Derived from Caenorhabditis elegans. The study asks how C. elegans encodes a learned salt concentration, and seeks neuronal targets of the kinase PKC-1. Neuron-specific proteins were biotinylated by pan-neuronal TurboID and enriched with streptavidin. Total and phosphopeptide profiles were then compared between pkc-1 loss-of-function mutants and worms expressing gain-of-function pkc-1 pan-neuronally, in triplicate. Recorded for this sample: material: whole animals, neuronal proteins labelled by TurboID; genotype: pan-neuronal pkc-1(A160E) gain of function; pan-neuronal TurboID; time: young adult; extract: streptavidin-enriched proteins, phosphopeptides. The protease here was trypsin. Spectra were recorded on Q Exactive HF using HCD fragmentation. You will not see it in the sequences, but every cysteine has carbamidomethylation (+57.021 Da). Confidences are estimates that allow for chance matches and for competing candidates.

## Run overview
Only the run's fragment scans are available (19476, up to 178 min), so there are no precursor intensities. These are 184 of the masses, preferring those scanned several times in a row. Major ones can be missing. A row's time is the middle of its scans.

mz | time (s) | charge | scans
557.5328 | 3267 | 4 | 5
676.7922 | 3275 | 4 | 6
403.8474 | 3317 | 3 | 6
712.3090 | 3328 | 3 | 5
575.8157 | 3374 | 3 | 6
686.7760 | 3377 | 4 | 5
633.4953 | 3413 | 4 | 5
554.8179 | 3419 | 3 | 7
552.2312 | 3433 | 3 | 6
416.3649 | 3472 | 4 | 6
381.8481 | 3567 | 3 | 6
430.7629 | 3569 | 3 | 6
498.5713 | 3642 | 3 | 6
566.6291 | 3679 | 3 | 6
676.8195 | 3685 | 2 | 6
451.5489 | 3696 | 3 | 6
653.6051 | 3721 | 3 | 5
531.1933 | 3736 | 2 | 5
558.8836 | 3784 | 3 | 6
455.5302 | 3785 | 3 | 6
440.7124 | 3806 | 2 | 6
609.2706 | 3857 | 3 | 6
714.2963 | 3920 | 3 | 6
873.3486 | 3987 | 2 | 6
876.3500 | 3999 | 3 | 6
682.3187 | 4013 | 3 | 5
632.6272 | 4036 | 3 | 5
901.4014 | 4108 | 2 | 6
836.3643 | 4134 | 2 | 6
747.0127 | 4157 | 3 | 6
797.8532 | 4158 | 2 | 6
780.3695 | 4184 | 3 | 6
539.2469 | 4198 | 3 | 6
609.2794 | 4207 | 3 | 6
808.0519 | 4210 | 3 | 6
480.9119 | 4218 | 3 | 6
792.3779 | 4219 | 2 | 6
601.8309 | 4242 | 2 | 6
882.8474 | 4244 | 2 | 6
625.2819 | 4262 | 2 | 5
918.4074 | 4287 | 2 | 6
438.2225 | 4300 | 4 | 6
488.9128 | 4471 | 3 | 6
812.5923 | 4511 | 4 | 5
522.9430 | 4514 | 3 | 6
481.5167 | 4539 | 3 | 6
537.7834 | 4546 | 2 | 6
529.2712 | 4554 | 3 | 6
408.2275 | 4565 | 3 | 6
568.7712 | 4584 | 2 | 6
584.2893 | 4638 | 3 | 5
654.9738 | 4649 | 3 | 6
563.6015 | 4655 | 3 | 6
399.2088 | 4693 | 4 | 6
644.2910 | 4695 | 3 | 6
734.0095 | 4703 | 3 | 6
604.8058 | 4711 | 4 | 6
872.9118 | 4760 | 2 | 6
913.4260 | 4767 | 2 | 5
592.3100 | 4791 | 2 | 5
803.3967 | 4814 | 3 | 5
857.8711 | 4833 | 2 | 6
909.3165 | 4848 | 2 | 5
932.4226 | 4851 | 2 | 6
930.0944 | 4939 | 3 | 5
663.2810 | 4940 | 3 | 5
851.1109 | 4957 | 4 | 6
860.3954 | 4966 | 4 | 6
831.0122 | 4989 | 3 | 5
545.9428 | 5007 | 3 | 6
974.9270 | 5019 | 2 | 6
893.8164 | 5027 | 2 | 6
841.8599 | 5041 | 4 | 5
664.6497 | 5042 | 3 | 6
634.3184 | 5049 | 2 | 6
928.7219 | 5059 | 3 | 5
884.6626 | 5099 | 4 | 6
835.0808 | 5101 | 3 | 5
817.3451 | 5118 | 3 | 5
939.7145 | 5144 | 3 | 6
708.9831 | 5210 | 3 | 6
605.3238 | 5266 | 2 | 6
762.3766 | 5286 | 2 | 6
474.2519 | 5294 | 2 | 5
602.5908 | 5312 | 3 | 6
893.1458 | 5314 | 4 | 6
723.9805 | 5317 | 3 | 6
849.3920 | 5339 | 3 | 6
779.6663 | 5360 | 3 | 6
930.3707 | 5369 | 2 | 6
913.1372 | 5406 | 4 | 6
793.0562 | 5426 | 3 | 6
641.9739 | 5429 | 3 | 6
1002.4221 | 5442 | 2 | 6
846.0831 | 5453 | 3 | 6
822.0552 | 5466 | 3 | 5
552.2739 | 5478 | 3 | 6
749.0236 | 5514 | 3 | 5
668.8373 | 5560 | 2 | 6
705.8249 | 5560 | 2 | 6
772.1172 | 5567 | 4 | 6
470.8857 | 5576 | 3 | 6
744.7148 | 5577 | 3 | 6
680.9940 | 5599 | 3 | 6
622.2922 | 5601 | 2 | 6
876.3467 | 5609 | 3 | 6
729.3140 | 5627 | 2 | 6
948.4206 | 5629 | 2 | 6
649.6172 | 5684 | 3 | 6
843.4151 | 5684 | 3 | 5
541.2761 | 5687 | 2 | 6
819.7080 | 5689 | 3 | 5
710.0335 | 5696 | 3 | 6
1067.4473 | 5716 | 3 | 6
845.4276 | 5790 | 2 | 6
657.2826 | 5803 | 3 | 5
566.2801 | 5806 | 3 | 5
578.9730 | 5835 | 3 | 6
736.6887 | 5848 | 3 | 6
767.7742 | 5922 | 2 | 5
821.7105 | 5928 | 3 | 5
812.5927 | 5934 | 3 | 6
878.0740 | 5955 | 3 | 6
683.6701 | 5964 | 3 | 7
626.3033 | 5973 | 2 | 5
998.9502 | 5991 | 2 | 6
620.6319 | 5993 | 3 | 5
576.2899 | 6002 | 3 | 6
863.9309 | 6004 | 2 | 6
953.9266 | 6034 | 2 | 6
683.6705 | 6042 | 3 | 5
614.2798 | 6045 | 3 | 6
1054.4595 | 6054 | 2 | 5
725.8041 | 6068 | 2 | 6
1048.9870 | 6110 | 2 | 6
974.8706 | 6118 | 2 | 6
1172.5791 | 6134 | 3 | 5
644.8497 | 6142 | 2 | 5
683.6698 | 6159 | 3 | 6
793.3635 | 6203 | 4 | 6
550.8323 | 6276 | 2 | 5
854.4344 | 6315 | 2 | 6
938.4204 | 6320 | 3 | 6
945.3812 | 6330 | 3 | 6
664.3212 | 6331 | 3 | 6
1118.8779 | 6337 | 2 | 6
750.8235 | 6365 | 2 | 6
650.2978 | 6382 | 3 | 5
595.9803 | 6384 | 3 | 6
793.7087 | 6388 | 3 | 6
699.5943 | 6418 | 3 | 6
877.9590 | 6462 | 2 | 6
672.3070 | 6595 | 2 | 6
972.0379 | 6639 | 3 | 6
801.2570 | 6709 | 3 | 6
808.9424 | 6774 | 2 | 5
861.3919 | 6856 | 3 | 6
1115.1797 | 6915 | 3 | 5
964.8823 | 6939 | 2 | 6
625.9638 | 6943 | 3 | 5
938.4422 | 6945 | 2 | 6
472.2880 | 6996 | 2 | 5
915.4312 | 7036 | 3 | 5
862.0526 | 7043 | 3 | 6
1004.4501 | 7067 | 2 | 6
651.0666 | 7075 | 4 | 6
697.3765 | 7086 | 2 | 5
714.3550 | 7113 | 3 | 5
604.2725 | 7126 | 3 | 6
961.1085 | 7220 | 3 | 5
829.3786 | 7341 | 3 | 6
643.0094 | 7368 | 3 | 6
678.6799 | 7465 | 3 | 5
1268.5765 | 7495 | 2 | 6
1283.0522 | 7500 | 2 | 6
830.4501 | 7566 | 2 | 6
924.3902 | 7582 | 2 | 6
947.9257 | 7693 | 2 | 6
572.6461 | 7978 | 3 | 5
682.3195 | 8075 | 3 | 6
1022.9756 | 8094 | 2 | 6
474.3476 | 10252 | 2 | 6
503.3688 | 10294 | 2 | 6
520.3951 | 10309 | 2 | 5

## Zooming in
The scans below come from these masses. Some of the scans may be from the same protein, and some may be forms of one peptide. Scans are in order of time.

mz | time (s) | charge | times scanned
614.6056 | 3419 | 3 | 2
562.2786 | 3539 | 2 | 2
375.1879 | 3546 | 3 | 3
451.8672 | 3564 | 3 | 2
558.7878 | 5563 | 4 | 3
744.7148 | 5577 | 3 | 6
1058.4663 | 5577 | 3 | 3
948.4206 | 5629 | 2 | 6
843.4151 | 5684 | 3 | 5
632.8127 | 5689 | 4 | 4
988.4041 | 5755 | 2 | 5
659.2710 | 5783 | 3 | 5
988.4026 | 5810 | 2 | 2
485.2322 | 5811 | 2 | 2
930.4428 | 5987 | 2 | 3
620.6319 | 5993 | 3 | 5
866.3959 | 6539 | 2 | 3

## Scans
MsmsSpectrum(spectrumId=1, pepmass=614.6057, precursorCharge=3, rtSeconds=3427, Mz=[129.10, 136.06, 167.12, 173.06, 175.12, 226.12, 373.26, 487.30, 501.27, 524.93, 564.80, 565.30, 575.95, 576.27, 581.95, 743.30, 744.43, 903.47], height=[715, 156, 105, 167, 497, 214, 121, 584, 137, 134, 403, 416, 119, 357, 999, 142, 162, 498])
Identified fragments:
175.12 → y1 +R
373.26 → y3 +VV
487.30 → y4 +N
744.43 → y6 +EK
501.27 → y8 2+ +EQ
173.06 → b2 +GD
743.30 → b7-H3PO4
581.95 → prec-H3PO4 3+
Top hit: GDES(+79.97)RSEEQEKNVVR
Reliability: 0.55
Also possible: GDESRS(+79.97)EEQEKNVVR (0.30)
These differ only in where the modification sits.
From: Host cell factor homolog hcf-1 (hcf-1, G5EC23)

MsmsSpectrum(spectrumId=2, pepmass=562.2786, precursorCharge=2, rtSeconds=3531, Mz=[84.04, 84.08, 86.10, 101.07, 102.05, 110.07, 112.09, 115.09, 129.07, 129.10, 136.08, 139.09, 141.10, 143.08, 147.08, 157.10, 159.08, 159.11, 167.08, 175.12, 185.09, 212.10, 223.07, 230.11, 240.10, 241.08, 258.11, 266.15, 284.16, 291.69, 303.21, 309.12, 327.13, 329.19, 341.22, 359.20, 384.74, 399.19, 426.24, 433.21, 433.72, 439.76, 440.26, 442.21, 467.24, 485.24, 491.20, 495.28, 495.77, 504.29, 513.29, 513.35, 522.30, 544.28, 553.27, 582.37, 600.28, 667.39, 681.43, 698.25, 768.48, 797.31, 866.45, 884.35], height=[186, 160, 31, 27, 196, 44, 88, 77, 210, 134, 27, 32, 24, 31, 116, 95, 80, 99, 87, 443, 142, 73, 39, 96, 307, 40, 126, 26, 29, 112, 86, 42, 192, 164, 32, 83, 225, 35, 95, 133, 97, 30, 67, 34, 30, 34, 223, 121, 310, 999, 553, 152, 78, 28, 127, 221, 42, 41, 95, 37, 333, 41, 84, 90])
Identified fragments:
175.12 → y1 +R
303.21 → y2 +K
513.35 → y4 +PI
866.45 → y7 +SVS(+79.97)
258.11 → b2 +EQ
582.37 → y5-H3PO4
291.69 → y5-H3PO4 2+
681.43 → y6-H3PO4
341.22 → y6-H3PO4 2+
768.48 → y7-H3PO4
384.74 → y7-H3PO4 2+
240.10 → b2-H2O
241.08 → b2-NH3
327.13 → b3-H2O
426.24 → b8-H3PO4 2+
102.05 → a1
230.11 → a2
513.29 → prec-H3PO4 2+
553.27 → prec-H2O 2+
84.04 → immonium E-H2O
84.08 → immonium K-NH3
86.10 → immonium L/I
101.07 → immonium Q
112.09 → immonium R-NH3
Top hit: EQSVS(+79.97)PIKR
Reliability: 0.99
From: Host cell factor homolog hcf-1 (hcf-1, G5EC23)

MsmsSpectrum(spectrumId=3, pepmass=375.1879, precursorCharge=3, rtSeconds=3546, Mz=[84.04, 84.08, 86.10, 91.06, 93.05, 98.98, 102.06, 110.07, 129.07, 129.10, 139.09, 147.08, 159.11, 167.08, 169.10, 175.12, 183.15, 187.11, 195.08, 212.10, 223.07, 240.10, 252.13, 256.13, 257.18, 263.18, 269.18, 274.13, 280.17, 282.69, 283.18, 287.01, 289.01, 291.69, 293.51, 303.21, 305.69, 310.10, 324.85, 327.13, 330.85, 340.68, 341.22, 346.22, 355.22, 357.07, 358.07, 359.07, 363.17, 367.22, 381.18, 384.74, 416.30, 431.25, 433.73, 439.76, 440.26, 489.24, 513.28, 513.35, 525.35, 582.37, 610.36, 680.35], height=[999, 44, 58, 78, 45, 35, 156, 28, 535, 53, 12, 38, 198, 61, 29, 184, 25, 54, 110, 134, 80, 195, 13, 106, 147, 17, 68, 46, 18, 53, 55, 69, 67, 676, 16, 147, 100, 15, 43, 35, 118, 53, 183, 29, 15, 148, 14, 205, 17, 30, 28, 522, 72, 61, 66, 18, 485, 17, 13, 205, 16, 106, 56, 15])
The same neutral mass as scan 2, at another charge and at about the same time. The peaks in common include that scan's y1, y2 and y4.
Identified fragments:
175.12 → y1 +R
303.21 → y2 +K
416.30 → y3 +I
513.35 → y4 +P
257.18 → y4 2+
680.35 → y5 +S(+79.97)
340.68 → y5 2+
433.73 → y7 2+ +SV
582.37 → y5-H3PO4
291.69 → y5-H3PO4 2+
341.22 → y6-H3PO4 2+
384.74 → y7-H3PO4 2+
489.24 → y8-NH3 2+
240.10 → b2-H2O
327.13 → b3-H2O
102.06 → a1
84.04 → immonium E-H2O
84.08 → immonium K-NH3
86.10 → immonium L/I
Top hit: EQSVS(+79.97)PIKR
Reliability: 0.99
From: Host cell factor homolog hcf-1 (hcf-1, G5EC23)

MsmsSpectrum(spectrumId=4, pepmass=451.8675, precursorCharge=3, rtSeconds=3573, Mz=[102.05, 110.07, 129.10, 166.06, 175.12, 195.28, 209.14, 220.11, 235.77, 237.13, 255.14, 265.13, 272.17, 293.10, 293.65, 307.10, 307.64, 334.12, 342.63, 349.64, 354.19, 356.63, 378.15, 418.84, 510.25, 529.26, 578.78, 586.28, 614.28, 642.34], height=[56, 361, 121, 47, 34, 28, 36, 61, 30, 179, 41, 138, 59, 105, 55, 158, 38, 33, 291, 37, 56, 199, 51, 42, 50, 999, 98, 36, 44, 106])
Identified fragments:
175.12 → y1 +R
272.17 → y2 +P
529.26 → y4 +PC
265.13 → y4 2+
642.34 → y5 +L
418.84 → y10 3+
237.13 → b2 +VH
356.63 → b6 2+
255.14 → y2-NH3
510.25 → y9-H3PO4 2+
578.78 → y10-H3PO4 2+
614.28 → b6-H3PO4
307.64 → b6-H3PO4 2+
209.14 → a2
110.07 → immonium H
Top hit: VHS(+79.97)NGHLPCPR
Reliability: 0.99
From: Host cell factor homolog hcf-1 (hcf-1, G5EC23)

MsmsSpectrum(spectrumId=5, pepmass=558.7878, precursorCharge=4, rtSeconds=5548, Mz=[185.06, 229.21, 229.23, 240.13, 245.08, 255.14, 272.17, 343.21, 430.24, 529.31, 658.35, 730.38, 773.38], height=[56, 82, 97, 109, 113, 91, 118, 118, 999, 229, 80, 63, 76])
Identified fragments:
272.17 → y2 +PR
343.21 → y3 +A
430.24 → y4 +S
529.31 → y5 +V
658.35 → y6 +E
773.38 → y7 +D
730.38 → b14 2+
255.14 → y2-NH3
240.13 → b2-H2O
245.08 → int DE
Top hit: EKLS(+79.97)PGTAKPSALVDEVSAPR
Reliability: 0.65
Also possible: EKLSPGTAKPS(+79.97)ALVDEVSAPR (0.15); EKLSPGT(+79.97)AKPSALVDEVSAPR (0.05)
These differ only in where the modification sits.
From: Transmembrane protein (nrsn-1, O61906)

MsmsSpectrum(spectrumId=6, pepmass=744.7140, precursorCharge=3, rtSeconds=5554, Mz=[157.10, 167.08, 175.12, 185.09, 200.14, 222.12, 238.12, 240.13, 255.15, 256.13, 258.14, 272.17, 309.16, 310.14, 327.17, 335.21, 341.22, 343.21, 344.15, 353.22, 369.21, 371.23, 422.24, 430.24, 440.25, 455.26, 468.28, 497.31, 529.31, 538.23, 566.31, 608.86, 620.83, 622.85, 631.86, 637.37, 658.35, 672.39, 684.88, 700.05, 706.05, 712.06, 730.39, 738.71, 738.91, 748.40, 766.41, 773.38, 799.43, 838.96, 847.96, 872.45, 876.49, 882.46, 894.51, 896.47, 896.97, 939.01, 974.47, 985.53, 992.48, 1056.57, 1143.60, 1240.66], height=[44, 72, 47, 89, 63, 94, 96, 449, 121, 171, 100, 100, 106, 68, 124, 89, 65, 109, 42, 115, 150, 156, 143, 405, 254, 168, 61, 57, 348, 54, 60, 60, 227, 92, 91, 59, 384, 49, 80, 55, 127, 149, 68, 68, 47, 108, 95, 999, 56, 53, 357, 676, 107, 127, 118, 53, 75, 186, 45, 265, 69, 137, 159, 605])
Identified fragments:
175.12 → y1 +R
272.17 → y2 +P
343.21 → y3 +A
430.24 → y4 +S
529.31 → y5 +V
658.35 → y6 +E
773.38 → y7 +D
872.45 → y8 +V
985.53 → y9 +L
1056.57 → y10 +A
1143.60 → y11 +S
1240.66 → y12 +P
620.83 → y12 2+
684.88 → y13 2+ +K
799.43 → y16 2+ +GTA
847.96 → y17 2+ +P
258.14 → b2 +EK
371.23 → b3 +L
538.23 → b4 +S(+79.97)
992.48 → b9
255.15 → y2-NH3
838.96 → y17-H2O 2+
882.46 → y18-H3PO4 2+
939.01 → y19-H3PO4 2+
240.13 → b2-H2O
353.22 → b3-H2O
440.25 → b4-H3PO4
766.41 → b8-H3PO4
894.51 → b9-H3PO4
974.47 → b9-H2O
631.86 → b13-H3PO4 2+
738.91 → b15-H3PO4 2+
896.47 → b18-H3PO4 2+
712.06 → prec-H3PO4 3+
738.71 → prec-H2O 3+
157.10 → int PS-CO
167.08 → int PS-H2O
185.09 → int PS
200.14 → int AK
238.12 → int PGT-H2O
256.13 → int PGT
327.17 → int PGTA
344.15 → int VDE
369.21 → int PSAL
455.26 → int PGTAK
468.28 → int PSALV
896.97 → b18-H3PO4 2+ M+1
Top hit: EKLS(+79.97)PGTAKPSALVDEVSAPR
Reliability: 0.99
From: Transmembrane protein (nrsn-1, O61906)

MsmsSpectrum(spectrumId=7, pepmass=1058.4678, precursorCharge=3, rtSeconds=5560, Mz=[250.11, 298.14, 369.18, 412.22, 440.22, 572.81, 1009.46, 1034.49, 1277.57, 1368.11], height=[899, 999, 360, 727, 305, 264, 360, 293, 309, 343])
Identified fragments:
298.14 → b3 +APE
369.18 → b4 +A
440.22 → b5 +A
1009.46 → b11
1277.57 → b14 +PGN
412.22 → a5
Top hit: APEAAPQGSEAPGNPAEAEDS(+79.97)DEDIADALKK
Reliability: 0.55
Also possible: anything else (0.45)
From: THUMP domain-containing protein (thum-1, O61900), if the peptide is right

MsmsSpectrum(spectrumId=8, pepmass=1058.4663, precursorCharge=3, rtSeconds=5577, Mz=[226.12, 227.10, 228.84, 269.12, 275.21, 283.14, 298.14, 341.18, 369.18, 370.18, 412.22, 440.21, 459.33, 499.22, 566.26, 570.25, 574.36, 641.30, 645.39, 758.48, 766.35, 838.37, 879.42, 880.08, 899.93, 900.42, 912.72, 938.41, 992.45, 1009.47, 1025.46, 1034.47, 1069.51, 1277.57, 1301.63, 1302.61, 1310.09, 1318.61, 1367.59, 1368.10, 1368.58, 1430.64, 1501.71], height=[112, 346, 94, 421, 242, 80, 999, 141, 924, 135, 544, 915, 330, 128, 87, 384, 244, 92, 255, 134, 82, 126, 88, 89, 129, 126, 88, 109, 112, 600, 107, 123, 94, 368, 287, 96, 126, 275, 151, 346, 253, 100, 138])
Identified fragments:
275.21 → y2 +KK
459.33 → y4 +AL
574.36 → y5 +D
645.39 → y6 +A
758.48 → y7 +I
1367.59 → y26 2+
298.14 → b3 +APE
369.18 → b4 +A
440.21 → b5 +A
938.41 → b10
1009.47 → b11 +A
1277.57 → b14 +PGN
1301.63 → y12-H3PO4
1501.71 → y14-H3PO4
1318.61 → y26-H3PO4 2+
341.18 → a4
412.22 → a5
226.12 → int PQ
227.10 → int PE
269.12 → int PGN
499.22 → int PQGSE
570.25 → int PQGSEA
1368.10 → y26 2+ M+1
Top hit: APEAAPQGSEAPGNPAEAEDS(+79.97)DEDIADALKK
Reliability: 0.90
From: THUMP domain-containing protein (thum-1, O61900)

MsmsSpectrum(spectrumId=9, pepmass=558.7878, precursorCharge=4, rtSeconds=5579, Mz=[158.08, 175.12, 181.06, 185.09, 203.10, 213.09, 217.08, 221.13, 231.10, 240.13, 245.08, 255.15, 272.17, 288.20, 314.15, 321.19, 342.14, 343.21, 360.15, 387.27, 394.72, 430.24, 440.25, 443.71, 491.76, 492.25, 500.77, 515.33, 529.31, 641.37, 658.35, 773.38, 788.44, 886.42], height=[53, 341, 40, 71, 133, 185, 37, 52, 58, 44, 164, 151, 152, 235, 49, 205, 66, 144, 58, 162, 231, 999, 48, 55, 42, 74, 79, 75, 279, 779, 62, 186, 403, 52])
The same neutral mass as scan 6, in a different charge state and at about the same time. Shared peaks include scan 6's y1, y2, y3, y4, y5, y6 and y7.
Identified fragments:
175.12 → y1 +R
272.17 → y2 +P
343.21 → y3 +A
430.24 → y4 +S
529.31 → y5 +V
658.35 → y6 +E
773.38 → y7 +D
255.15 → y2-NH3
240.13 → b2-H2O
440.25 → b4-H3PO4
185.09 → int PS
217.08 → int DE-CO
245.08 → int DE
Top hit: EKLS(+79.97)PGTAKPSALVDEVSAPR
Reliability: 0.75
Also possible: EKLSPGTAKPS(+79.97)ALVDEVSAPR (0.10); EKLSPGT(+79.97)AKPSALVDEVSAPR (0.05)
These differ only in where the modification sits.
From: Transmembrane protein (nrsn-1, O61906)

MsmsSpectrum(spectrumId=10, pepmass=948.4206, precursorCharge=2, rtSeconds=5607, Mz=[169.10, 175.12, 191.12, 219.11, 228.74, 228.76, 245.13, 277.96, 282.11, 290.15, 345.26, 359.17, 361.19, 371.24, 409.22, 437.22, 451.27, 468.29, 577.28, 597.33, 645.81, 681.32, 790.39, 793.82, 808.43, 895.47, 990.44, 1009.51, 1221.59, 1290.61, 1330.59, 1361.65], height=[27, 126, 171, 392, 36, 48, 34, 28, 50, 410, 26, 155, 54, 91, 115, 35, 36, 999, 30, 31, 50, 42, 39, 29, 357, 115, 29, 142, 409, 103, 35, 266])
Identified fragments:
175.12 → y1 +R
371.24 → y3 +PV
468.29 → y4 +P
597.33 → y5 +E
808.43 → y7 +PN
895.47 → y8 +S
1009.51 → y9 +N
1221.59 → y11 +PD
219.11 → b2 +FA
290.15 → b3 +A
437.22 → b4 +F
451.27 → y4-NH3
1290.61 → y12-H3PO4
645.81 → y12-H3PO4 2+
1361.65 → y13-H3PO4
681.32 → y13-H3PO4 2+
790.39 → y15-H3PO4 2+
577.28 → b6-H3PO4
990.44 → b10-H3PO4
191.12 → a2
409.22 → a4
361.19 → int AAFA
Top hit: FAAFAS(+79.97)PDNSPNEPPVR
Reliability: 0.99
From: Transmembrane protein (nrsn-1, O61906)

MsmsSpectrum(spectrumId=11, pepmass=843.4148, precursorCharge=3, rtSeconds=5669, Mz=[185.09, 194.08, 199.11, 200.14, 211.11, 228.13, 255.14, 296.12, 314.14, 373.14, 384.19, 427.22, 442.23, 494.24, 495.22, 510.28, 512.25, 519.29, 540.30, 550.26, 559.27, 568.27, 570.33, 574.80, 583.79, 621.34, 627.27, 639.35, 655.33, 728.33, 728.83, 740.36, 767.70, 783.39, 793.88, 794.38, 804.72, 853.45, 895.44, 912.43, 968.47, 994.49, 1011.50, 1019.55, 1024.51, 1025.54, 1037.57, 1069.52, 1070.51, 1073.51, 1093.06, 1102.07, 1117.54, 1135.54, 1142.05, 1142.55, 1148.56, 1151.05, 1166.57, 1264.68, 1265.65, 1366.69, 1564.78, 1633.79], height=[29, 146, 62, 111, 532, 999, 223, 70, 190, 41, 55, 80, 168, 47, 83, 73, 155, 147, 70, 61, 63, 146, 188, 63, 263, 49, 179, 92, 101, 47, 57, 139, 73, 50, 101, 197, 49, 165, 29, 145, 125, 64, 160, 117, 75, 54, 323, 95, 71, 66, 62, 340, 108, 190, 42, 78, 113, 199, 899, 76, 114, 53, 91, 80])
Identified fragments:
255.14 → y2 +VH
384.19 → y3 +E
512.25 → y4 +Q
627.27 → y5 +D
314.14 → y5 2+
740.36 → y6 +L
853.45 → y7 +L
427.22 → y7 2+
968.47 → y8 +D
1069.52 → y9 +T
1166.57 → y10 +P
583.79 → y10 2+
1265.65 → y11 +V
1366.69 → y12 +T
1564.78 → y14 +PT
994.49 → y17 2+ +KKS(+79.97)
1151.05 → y20 2+ +PSE
767.70 → y20 3+
228.13 → b2 +VQ
494.24 → y4-H2O
495.22 → y4-NH3
1148.56 → y10-H2O
1633.79 → y15-H3PO4
1102.07 → y20-H3PO4 2+
1142.05 → y20-H2O 2+
1142.55 → y20-NH3 2+
211.11 → b2-NH3
1264.68 → b12-H3PO4
200.14 → a2
185.09 → int PS
199.11 → int PT
373.14 → int DQE
442.23 → int PSEK
540.30 → int PTDLL
570.33 → int PSEKK
655.33 → int PTDLLD
Top hit: VQPSEKKS(+79.97)PTTVPTDLLDQEVH
Reliability: 0.95
From: Transmembrane protein (nrsn-1, O61906)

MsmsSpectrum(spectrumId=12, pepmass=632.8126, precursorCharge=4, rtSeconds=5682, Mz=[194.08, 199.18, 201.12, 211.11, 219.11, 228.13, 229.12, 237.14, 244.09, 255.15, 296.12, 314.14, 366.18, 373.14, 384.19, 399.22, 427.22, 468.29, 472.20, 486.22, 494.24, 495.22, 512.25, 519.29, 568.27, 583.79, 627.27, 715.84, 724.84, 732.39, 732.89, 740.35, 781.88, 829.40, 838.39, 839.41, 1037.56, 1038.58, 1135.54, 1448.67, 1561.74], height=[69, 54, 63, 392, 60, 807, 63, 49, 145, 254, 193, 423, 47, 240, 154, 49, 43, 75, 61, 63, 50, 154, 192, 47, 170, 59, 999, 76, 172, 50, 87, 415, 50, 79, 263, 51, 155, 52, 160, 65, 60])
The same neutral mass as scan 11, in a different charge state and at about the same time. The peaks in common include that scan's y2, y3, y4, y5, y5 2+, y6, y7 2+ and y10 2+.
Identified fragments:
255.15 → y2 +VH
384.19 → y3 +E
512.25 → y4 +Q
627.27 → y5 +D
314.14 → y5 2+
740.35 → y6 +L
427.22 → y7 2+ +L
583.79 → y10 2+ +PTD
228.13 → b2 +VQ
399.22 → b7 2+
838.39 → b15 2+
237.14 → y2-H2O
366.18 → y3-H2O
494.24 → y4-H2O
495.22 → y4-NH3
211.11 → b2-NH3
829.40 → b15-H2O 2+
201.12 → int TV
229.12 → int DL
244.09 → int DQ
373.14 → int DQE
472.20 → int DQEV
486.22 → int LDQE
Top hit: VQPSEKKS(+79.97)PTTVPTDLLDQEVH
Reliability: 0.60
Also possible: VQPSEKKSPTT(+79.97)VPTDLLDQEVH (0.15); VQPSEKKSPT(+79.97)TVPTDLLDQEVH (0.10); VQPS(+79.97)EKKSPTTVPTDLLDQEVH (0.05)
These differ only in where the modification sits.
From: Transmembrane protein (nrsn-1, O61906)

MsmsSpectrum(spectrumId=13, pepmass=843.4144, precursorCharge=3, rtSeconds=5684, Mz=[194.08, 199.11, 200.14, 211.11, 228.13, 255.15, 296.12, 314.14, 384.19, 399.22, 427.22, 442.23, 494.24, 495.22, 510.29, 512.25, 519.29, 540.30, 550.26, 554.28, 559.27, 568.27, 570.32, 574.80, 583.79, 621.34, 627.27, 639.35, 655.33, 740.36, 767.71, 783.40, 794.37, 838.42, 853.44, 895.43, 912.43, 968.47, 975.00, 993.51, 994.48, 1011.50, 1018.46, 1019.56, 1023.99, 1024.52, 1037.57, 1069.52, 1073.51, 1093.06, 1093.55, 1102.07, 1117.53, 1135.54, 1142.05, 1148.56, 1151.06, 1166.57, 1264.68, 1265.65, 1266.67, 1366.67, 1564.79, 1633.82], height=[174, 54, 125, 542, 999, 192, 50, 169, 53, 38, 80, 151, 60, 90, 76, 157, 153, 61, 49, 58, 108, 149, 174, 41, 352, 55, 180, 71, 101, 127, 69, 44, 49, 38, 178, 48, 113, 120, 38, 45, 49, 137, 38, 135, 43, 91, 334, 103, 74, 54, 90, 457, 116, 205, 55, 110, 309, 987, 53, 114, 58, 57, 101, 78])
Same precursor as scan 11 and at about the same time. The peaks in common include that scan's y10, y10 2+, y11, y12, y14, y17 2+, y20 2+ and y20 3+.
Identified fragments:
255.15 → y2 +VH
384.19 → y3 +E
512.25 → y4 +Q
627.27 → y5 +D
740.36 → y6 +L
853.44 → y7 +L
427.22 → y7 2+
968.47 → y8 +D
1069.52 → y9 +T
1166.57 → y10 +P
583.79 → y10 2+
1265.65 → y11 +V
1366.67 → y12 +T
1564.79 → y14 +PT
994.48 → y17 2+ +KKS(+79.97)
1151.06 → y20 2+ +PSE
767.71 → y20 3+
228.13 → b2 +VQ
399.22 → b7 2+
494.24 → y4-H2O
495.22 → y4-NH3
1148.56 → y10-H2O
1633.82 → y15-H3PO4
1102.07 → y20-H3PO4 2+
1142.05 → y20-H2O 2+
211.11 → b2-NH3
1264.68 → b12-H3PO4
200.14 → a2
199.11 → int PT
296.12 → int PSE-H2O
314.14 → int PSE
442.23 → int PSEK
540.30 → int PTDLL
570.32 → int PSEKK
655.33 → int PTDLLD
Top hit: VQPSEKKS(+79.97)PTTVPTDLLDQEVH
Reliability: 0.90
From: Transmembrane protein (nrsn-1, O61906)

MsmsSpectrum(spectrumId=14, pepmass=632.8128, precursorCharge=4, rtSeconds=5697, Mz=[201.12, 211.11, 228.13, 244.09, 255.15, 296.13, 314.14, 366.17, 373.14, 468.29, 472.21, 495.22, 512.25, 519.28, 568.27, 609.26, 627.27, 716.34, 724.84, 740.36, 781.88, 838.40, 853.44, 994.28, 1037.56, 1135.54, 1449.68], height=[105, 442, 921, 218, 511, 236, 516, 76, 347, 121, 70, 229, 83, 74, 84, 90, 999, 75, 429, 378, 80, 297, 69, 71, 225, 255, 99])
Same neutral mass as scan 11, in a different charge state and at about the same time. The peaks in common include that scan's b2, y2, y4, y5, y5 2+, y6 and y7.
Identified fragments:
255.15 → y2 +VH
512.25 → y4 +QE
627.27 → y5 +D
314.14 → y5 2+
740.36 → y6 +L
853.44 → y7 +L
228.13 → b2 +VQ
838.40 → b15 2+
366.17 → y3-H2O
495.22 → y4-NH3
609.26 → y5-H2O
211.11 → b2-NH3
201.12 → int TV
244.09 → int DQ
373.14 → int DQE
472.21 → int DQEV
Top hit: VQPSEKKS(+79.97)PTTVPTDLLDQEVH
Reliability: 0.50
Also possible: VQPSEKKSPTT(+79.97)VPTDLLDQEVH (0.15); VQPS(+79.97)EKKSPTTVPTDLLDQEVH (0.10); VQPSEKKSPT(+79.97)TVPTDLLDQEVH (0.05); anything else (0.20)
These differ only in where the modification sits.
From: Transmembrane protein (nrsn-1, O61906)

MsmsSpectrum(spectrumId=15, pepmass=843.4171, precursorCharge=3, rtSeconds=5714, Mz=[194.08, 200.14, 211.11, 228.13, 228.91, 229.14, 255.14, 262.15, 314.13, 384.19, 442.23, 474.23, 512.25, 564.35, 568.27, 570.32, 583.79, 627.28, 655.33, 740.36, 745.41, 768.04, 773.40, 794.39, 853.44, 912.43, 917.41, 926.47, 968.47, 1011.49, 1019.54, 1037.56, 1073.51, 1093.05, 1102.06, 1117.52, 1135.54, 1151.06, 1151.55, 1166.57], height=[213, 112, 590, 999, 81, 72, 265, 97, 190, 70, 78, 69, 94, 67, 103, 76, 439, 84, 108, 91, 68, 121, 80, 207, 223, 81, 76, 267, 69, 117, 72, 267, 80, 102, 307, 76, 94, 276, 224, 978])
Same precursor as scan 11. Recurring here: that scan's y4, y5, y6, y7, y8, y10, y10 2+ and y20 2+.
Identified fragments:
255.14 → y2 +VH
384.19 → y3 +E
512.25 → y4 +Q
627.28 → y5 +D
740.36 → y6 +L
853.44 → y7 +L
968.47 → y8 +D
1166.57 → y10 +PT
583.79 → y10 2+
1151.06 → y20 2+
228.13 → b2 +VQ
1102.06 → y20-H3PO4 2+
211.11 → b2-NH3
200.14 → a2
314.13 → int PSE
442.23 → int PSEK
570.32 → int PSEKK
655.33 → int PTDLLD
Top hit: VQPSEKKS(+79.97)PTTVPTDLLDQEVH
Reliability: 0.65
Also possible: VQPSEKKSPT(+79.97)TVPTDLLDQEVH (0.10); VQPSEKKSPTT(+79.97)VPTDLLDQEVH (0.05); VQPS(+79.97)EKKSPTTVPTDLLDQEVH (0.05)
These differ only in where the modification sits.
From: Transmembrane protein (nrsn-1, O61906)

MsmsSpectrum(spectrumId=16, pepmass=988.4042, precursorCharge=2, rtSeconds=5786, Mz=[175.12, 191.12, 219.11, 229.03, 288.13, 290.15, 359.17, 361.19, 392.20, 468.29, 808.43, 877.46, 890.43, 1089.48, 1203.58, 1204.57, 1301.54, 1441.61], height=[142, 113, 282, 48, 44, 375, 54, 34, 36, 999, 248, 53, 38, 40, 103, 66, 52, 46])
Relative to scan 10, this peptide measures about 79.97 Da heavier. Recurring here: scan 10's b2, b3, y1, y4 and y7. Moved by the same mass: that scan's y9 to 1089.48, y11 to 1301.54.
Identified fragments:
175.12 → y1 +R
468.29 → y4 +PPV
808.43 → y7 +PNE
1089.48 → y9 +NS(+79.97)
1301.54 → y11 +PD
219.11 → b2 +FA
290.15 → b3 +A
877.46 → y8-H3PO4
1203.58 → y11-H3PO4
1441.61 → y13-H3PO4
191.12 → a2
361.19 → int AAFA
Top hit: FAAFAS(+79.97)PDNS(+79.97)PNEPPVR
Reliability: 0.99
From: Transmembrane protein (nrsn-1, O61906)

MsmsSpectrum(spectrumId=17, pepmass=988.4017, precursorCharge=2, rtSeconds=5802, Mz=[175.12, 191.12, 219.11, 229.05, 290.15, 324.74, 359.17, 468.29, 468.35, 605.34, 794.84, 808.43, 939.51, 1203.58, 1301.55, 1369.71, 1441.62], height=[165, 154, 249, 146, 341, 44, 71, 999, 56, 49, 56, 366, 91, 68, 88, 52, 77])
The same precursor as scan 16 and at about the same time. Shared peaks include scan 16's b2, b3, y1, y4, y7 and y11.
Identified fragments:
175.12 → y1 +R
468.29 → y4 +PPV
808.43 → y7 +PNE
1301.55 → y11
219.11 → b2 +FA
290.15 → b3 +A
1203.58 → y11-H3PO4
1441.62 → y13-H3PO4
794.84 → y14-H3PO4 2+
191.12 → a2
Top hit: FAAFAS(+79.97)PDNS(+79.97)PNEPPVR
Reliability: 0.90
From: Transmembrane protein (nrsn-1, O61906)

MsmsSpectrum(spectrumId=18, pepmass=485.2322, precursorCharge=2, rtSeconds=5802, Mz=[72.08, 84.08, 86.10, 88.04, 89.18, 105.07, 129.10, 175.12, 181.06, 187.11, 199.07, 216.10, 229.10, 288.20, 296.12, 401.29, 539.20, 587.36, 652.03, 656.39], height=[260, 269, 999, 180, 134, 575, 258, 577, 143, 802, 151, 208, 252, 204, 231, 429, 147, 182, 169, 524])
Identified fragments:
175.12 → y1 +R
288.20 → y2 +I
401.29 → y3 +L
587.36 → y4 +W
216.10 → b2 +SQ
656.39 → y5-H3PO4
199.07 → b2-NH3
86.10 → immonium L/I
Top hit: SQS(+79.97)WLIR
Reliability: 0.95
From: Band 7 domain-containing protein (sto-5, Q7YZV6)

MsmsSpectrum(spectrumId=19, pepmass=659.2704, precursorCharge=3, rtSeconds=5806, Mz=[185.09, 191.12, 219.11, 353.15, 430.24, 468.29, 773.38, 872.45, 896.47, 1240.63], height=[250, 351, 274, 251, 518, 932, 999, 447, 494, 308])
Identified fragments:
468.29 → y4
219.11 → b2 +FA
191.12 → a2
Top hit: FAAFAS(+79.97)PDNS(+79.97)PNEPPVR
Reliability: 0.60
Also possible: anything else (0.40)
From: Transmembrane protein (nrsn-1, O61906), if the peptide is right

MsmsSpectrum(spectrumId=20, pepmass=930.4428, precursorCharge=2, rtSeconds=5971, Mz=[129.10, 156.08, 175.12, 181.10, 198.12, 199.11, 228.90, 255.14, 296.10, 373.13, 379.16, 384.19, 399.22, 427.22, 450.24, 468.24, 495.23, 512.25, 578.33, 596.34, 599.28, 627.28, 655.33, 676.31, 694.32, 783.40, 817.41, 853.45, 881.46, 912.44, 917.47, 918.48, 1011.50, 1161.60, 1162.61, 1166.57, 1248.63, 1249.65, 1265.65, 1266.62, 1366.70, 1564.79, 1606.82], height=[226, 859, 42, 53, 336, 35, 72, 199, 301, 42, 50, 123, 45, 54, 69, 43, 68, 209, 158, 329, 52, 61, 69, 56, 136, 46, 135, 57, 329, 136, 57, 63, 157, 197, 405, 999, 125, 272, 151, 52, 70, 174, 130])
Compared with scan 13, the neutral mass is about 668.35 Da lighter. Shared peaks include that scan's y3, y4, y5, y7, y10, y11, y12 and y14.
Identified fragments:
156.08 → y1 +H
255.14 → y2 +V
384.19 → y3 +E
512.25 → y4 +Q
627.28 → y5 +D
853.45 → y7 +LL
1166.57 → y10 +PTD
1265.65 → y11 +V
1366.70 → y12 +T
1564.79 → y14 +PT
296.10 → b2 +KS(+79.97)
694.32 → b6
495.23 → y4-NH3
817.41 → y15-H3PO4 2+
198.12 → b2-H3PO4
596.34 → b6-H3PO4
676.31 → b6-H2O
1606.82 → b15-H3PO4
881.46 → prec-H3PO4 2+
181.10 → int PT-H2O
199.11 → int PT
373.13 → int DQE
399.22 → int PTTV
427.22 → int PTDL
655.33 → int PTDLLD
Top hit: KS(+79.97)PTTVPTDLLDQEVH
Reliability: 0.99
From: Transmembrane protein (nrsn-1, O61906)

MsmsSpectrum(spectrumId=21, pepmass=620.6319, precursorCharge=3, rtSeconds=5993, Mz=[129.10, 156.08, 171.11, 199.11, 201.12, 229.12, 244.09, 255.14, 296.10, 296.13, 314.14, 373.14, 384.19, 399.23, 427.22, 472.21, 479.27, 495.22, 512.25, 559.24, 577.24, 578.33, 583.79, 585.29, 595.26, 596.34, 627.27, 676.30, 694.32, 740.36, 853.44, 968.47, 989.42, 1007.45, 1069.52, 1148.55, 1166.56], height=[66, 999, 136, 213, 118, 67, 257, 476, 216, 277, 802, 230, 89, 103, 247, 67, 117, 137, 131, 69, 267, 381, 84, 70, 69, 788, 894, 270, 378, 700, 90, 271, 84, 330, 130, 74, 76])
Same neutral mass as scan 20, in a different charge state and at about the same time. Shared peaks include scan 20's b6, y1, y2, y3, y4, y5, y7 and y10.
Identified fragments:
156.08 → y1 +H
255.14 → y2 +V
384.19 → y3 +E
512.25 → y4 +Q
627.27 → y5 +D
314.14 → y5 2+
740.36 → y6 +L
853.44 → y7 +L
427.22 → y7 2+
968.47 → y8 +D
1069.52 → y9 +T
1166.56 → y10 +P
583.79 → y10 2+
296.10 → b2 +KS(+79.97)
595.26 → b5 +PTT
694.32 → b6 +V
1007.45 → b9 +PTD
495.22 → y4-NH3
1148.55 → y10-H2O
577.24 → b5-H2O
596.34 → b6-H3PO4
676.30 → b6-H2O
989.42 → b9-H2O
171.11 → int PT-CO
199.11 → int PT
201.12 → int TV
229.12 → int DL
244.09 → int DQ
373.14 → int DQE
399.23 → int PTTV
472.21 → int DQEV
Top hit: KS(+79.97)PTTVPTDLLDQEVH
Reliability: 0.95
From: Transmembrane protein (nrsn-1, O61906)

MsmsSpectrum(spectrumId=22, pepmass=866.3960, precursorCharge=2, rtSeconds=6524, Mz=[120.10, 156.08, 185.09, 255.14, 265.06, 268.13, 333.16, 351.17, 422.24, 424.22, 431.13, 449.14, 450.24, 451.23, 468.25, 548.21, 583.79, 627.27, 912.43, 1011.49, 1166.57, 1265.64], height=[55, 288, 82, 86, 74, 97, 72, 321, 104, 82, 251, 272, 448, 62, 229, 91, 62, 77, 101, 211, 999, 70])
Relative to scan 20, this peptide measures about 128.09 Da lighter. The peaks in common include that scan's y1, y2, y5, y10 and y11.
Identified fragments:
156.08 → y1 +H
255.14 → y2 +V
627.27 → y5 +DQE
1166.57 → y10
583.79 → y10 2+
1265.64 → y11 +V
265.06 → b2 +S(+79.97)P
268.13 → b3-H3PO4
449.14 → b4-H2O
468.25 → b5-H3PO4
548.21 → b5-H2O
Top hit: S(+79.97)PTTVPTDLLDQEVH
Reliability: 0.80
Also possible: SPT(+79.97)TVPTDLLDQEVH (0.15)
These differ only in where the modification sits.
From: Transmembrane protein (nrsn-1, O61906)

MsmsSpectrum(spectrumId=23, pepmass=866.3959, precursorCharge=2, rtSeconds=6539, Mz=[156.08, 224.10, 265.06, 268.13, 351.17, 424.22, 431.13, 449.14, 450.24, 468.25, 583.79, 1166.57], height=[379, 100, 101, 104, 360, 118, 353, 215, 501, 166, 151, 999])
Against scan 21, this peptide measures about 128.10 Da lighter. Shared peaks include that scan's y1, y10 and y10 2+.
Identified fragments:
156.08 → y1 +H
1166.57 → y10
583.79 → y10 2+
265.06 → b2 +S(+79.97)P
268.13 → b3-H3PO4
449.14 → b4-H2O
468.25 → b5-H3PO4
Top hit: S(+79.97)PTTVPTDLLDQEVH
Reliability: 0.85
Also possible: anything else (0.15)
From: Transmembrane protein (nrsn-1, O61906)

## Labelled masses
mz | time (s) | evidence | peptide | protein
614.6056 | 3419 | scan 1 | GDES(+79.97)RSEEQEKNVVR (site uncertain) | hcf-1
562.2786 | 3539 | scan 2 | EQSVS(+79.97)PIKR | hcf-1
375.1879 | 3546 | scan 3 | EQSVS(+79.97)PIKR | hcf-1
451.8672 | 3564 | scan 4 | VHS(+79.97)NGHLPCPR | hcf-1
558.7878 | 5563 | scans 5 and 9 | EKLS(+79.97)PGTAKPSALVDEVSAPR (site uncertain) | nrsn-1
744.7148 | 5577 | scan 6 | EKLS(+79.97)PGTAKPSALVDEVSAPR | nrsn-1
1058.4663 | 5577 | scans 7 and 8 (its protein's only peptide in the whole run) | APEAAPQGSEAPGNPAEAEDS(+79.97)DEDIADALKK | thum-1 (rests on one peptide)
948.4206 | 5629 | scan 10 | FAAFAS(+79.97)PDNSPNEPPVR | nrsn-1
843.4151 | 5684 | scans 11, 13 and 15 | VQPSEKKS(+79.97)PTTVPTDLLDQEVH | nrsn-1
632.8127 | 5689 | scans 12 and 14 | VQPSEKKS(+79.97)PTTVPTDLLDQEVH (site uncertain) | nrsn-1
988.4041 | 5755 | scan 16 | FAAFAS(+79.97)PDNS(+79.97)PNEPPVR | nrsn-1
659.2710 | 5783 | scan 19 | FAAFAS(+79.97)PDNS(+79.97)PNEPPVR (uncertain) | nrsn-1, if the peptide is right
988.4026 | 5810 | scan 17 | FAAFAS(+79.97)PDNS(+79.97)PNEPPVR | nrsn-1
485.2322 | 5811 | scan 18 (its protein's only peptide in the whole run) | SQS(+79.97)WLIR | sto-5 (rests on one peptide)
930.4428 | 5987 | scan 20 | KS(+79.97)PTTVPTDLLDQEVH | nrsn-1
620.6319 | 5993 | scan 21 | KS(+79.97)PTTVPTDLLDQEVH | nrsn-1
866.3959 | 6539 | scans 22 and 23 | S(+79.97)PTTVPTDLLDQEVH | nrsn-1

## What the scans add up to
- Scans 1, 2, 3 and 4: 3 peptides of Host cell factor homolog hcf-1 (hcf-1, G5EC23). These scans cover residues 15-29, 138-148 and 419-427 of its 782 residues.
- Scans 5, 6, 9, 10, 11, 12, 13, 14, 15, 16, 17, 20, 21, 22 and 23: 5 peptides of Transmembrane protein (nrsn-1, O61906). These scans cover residues 12-32, 181-197 and 222-243 of its 243 residues. Scan 19 may belong here too.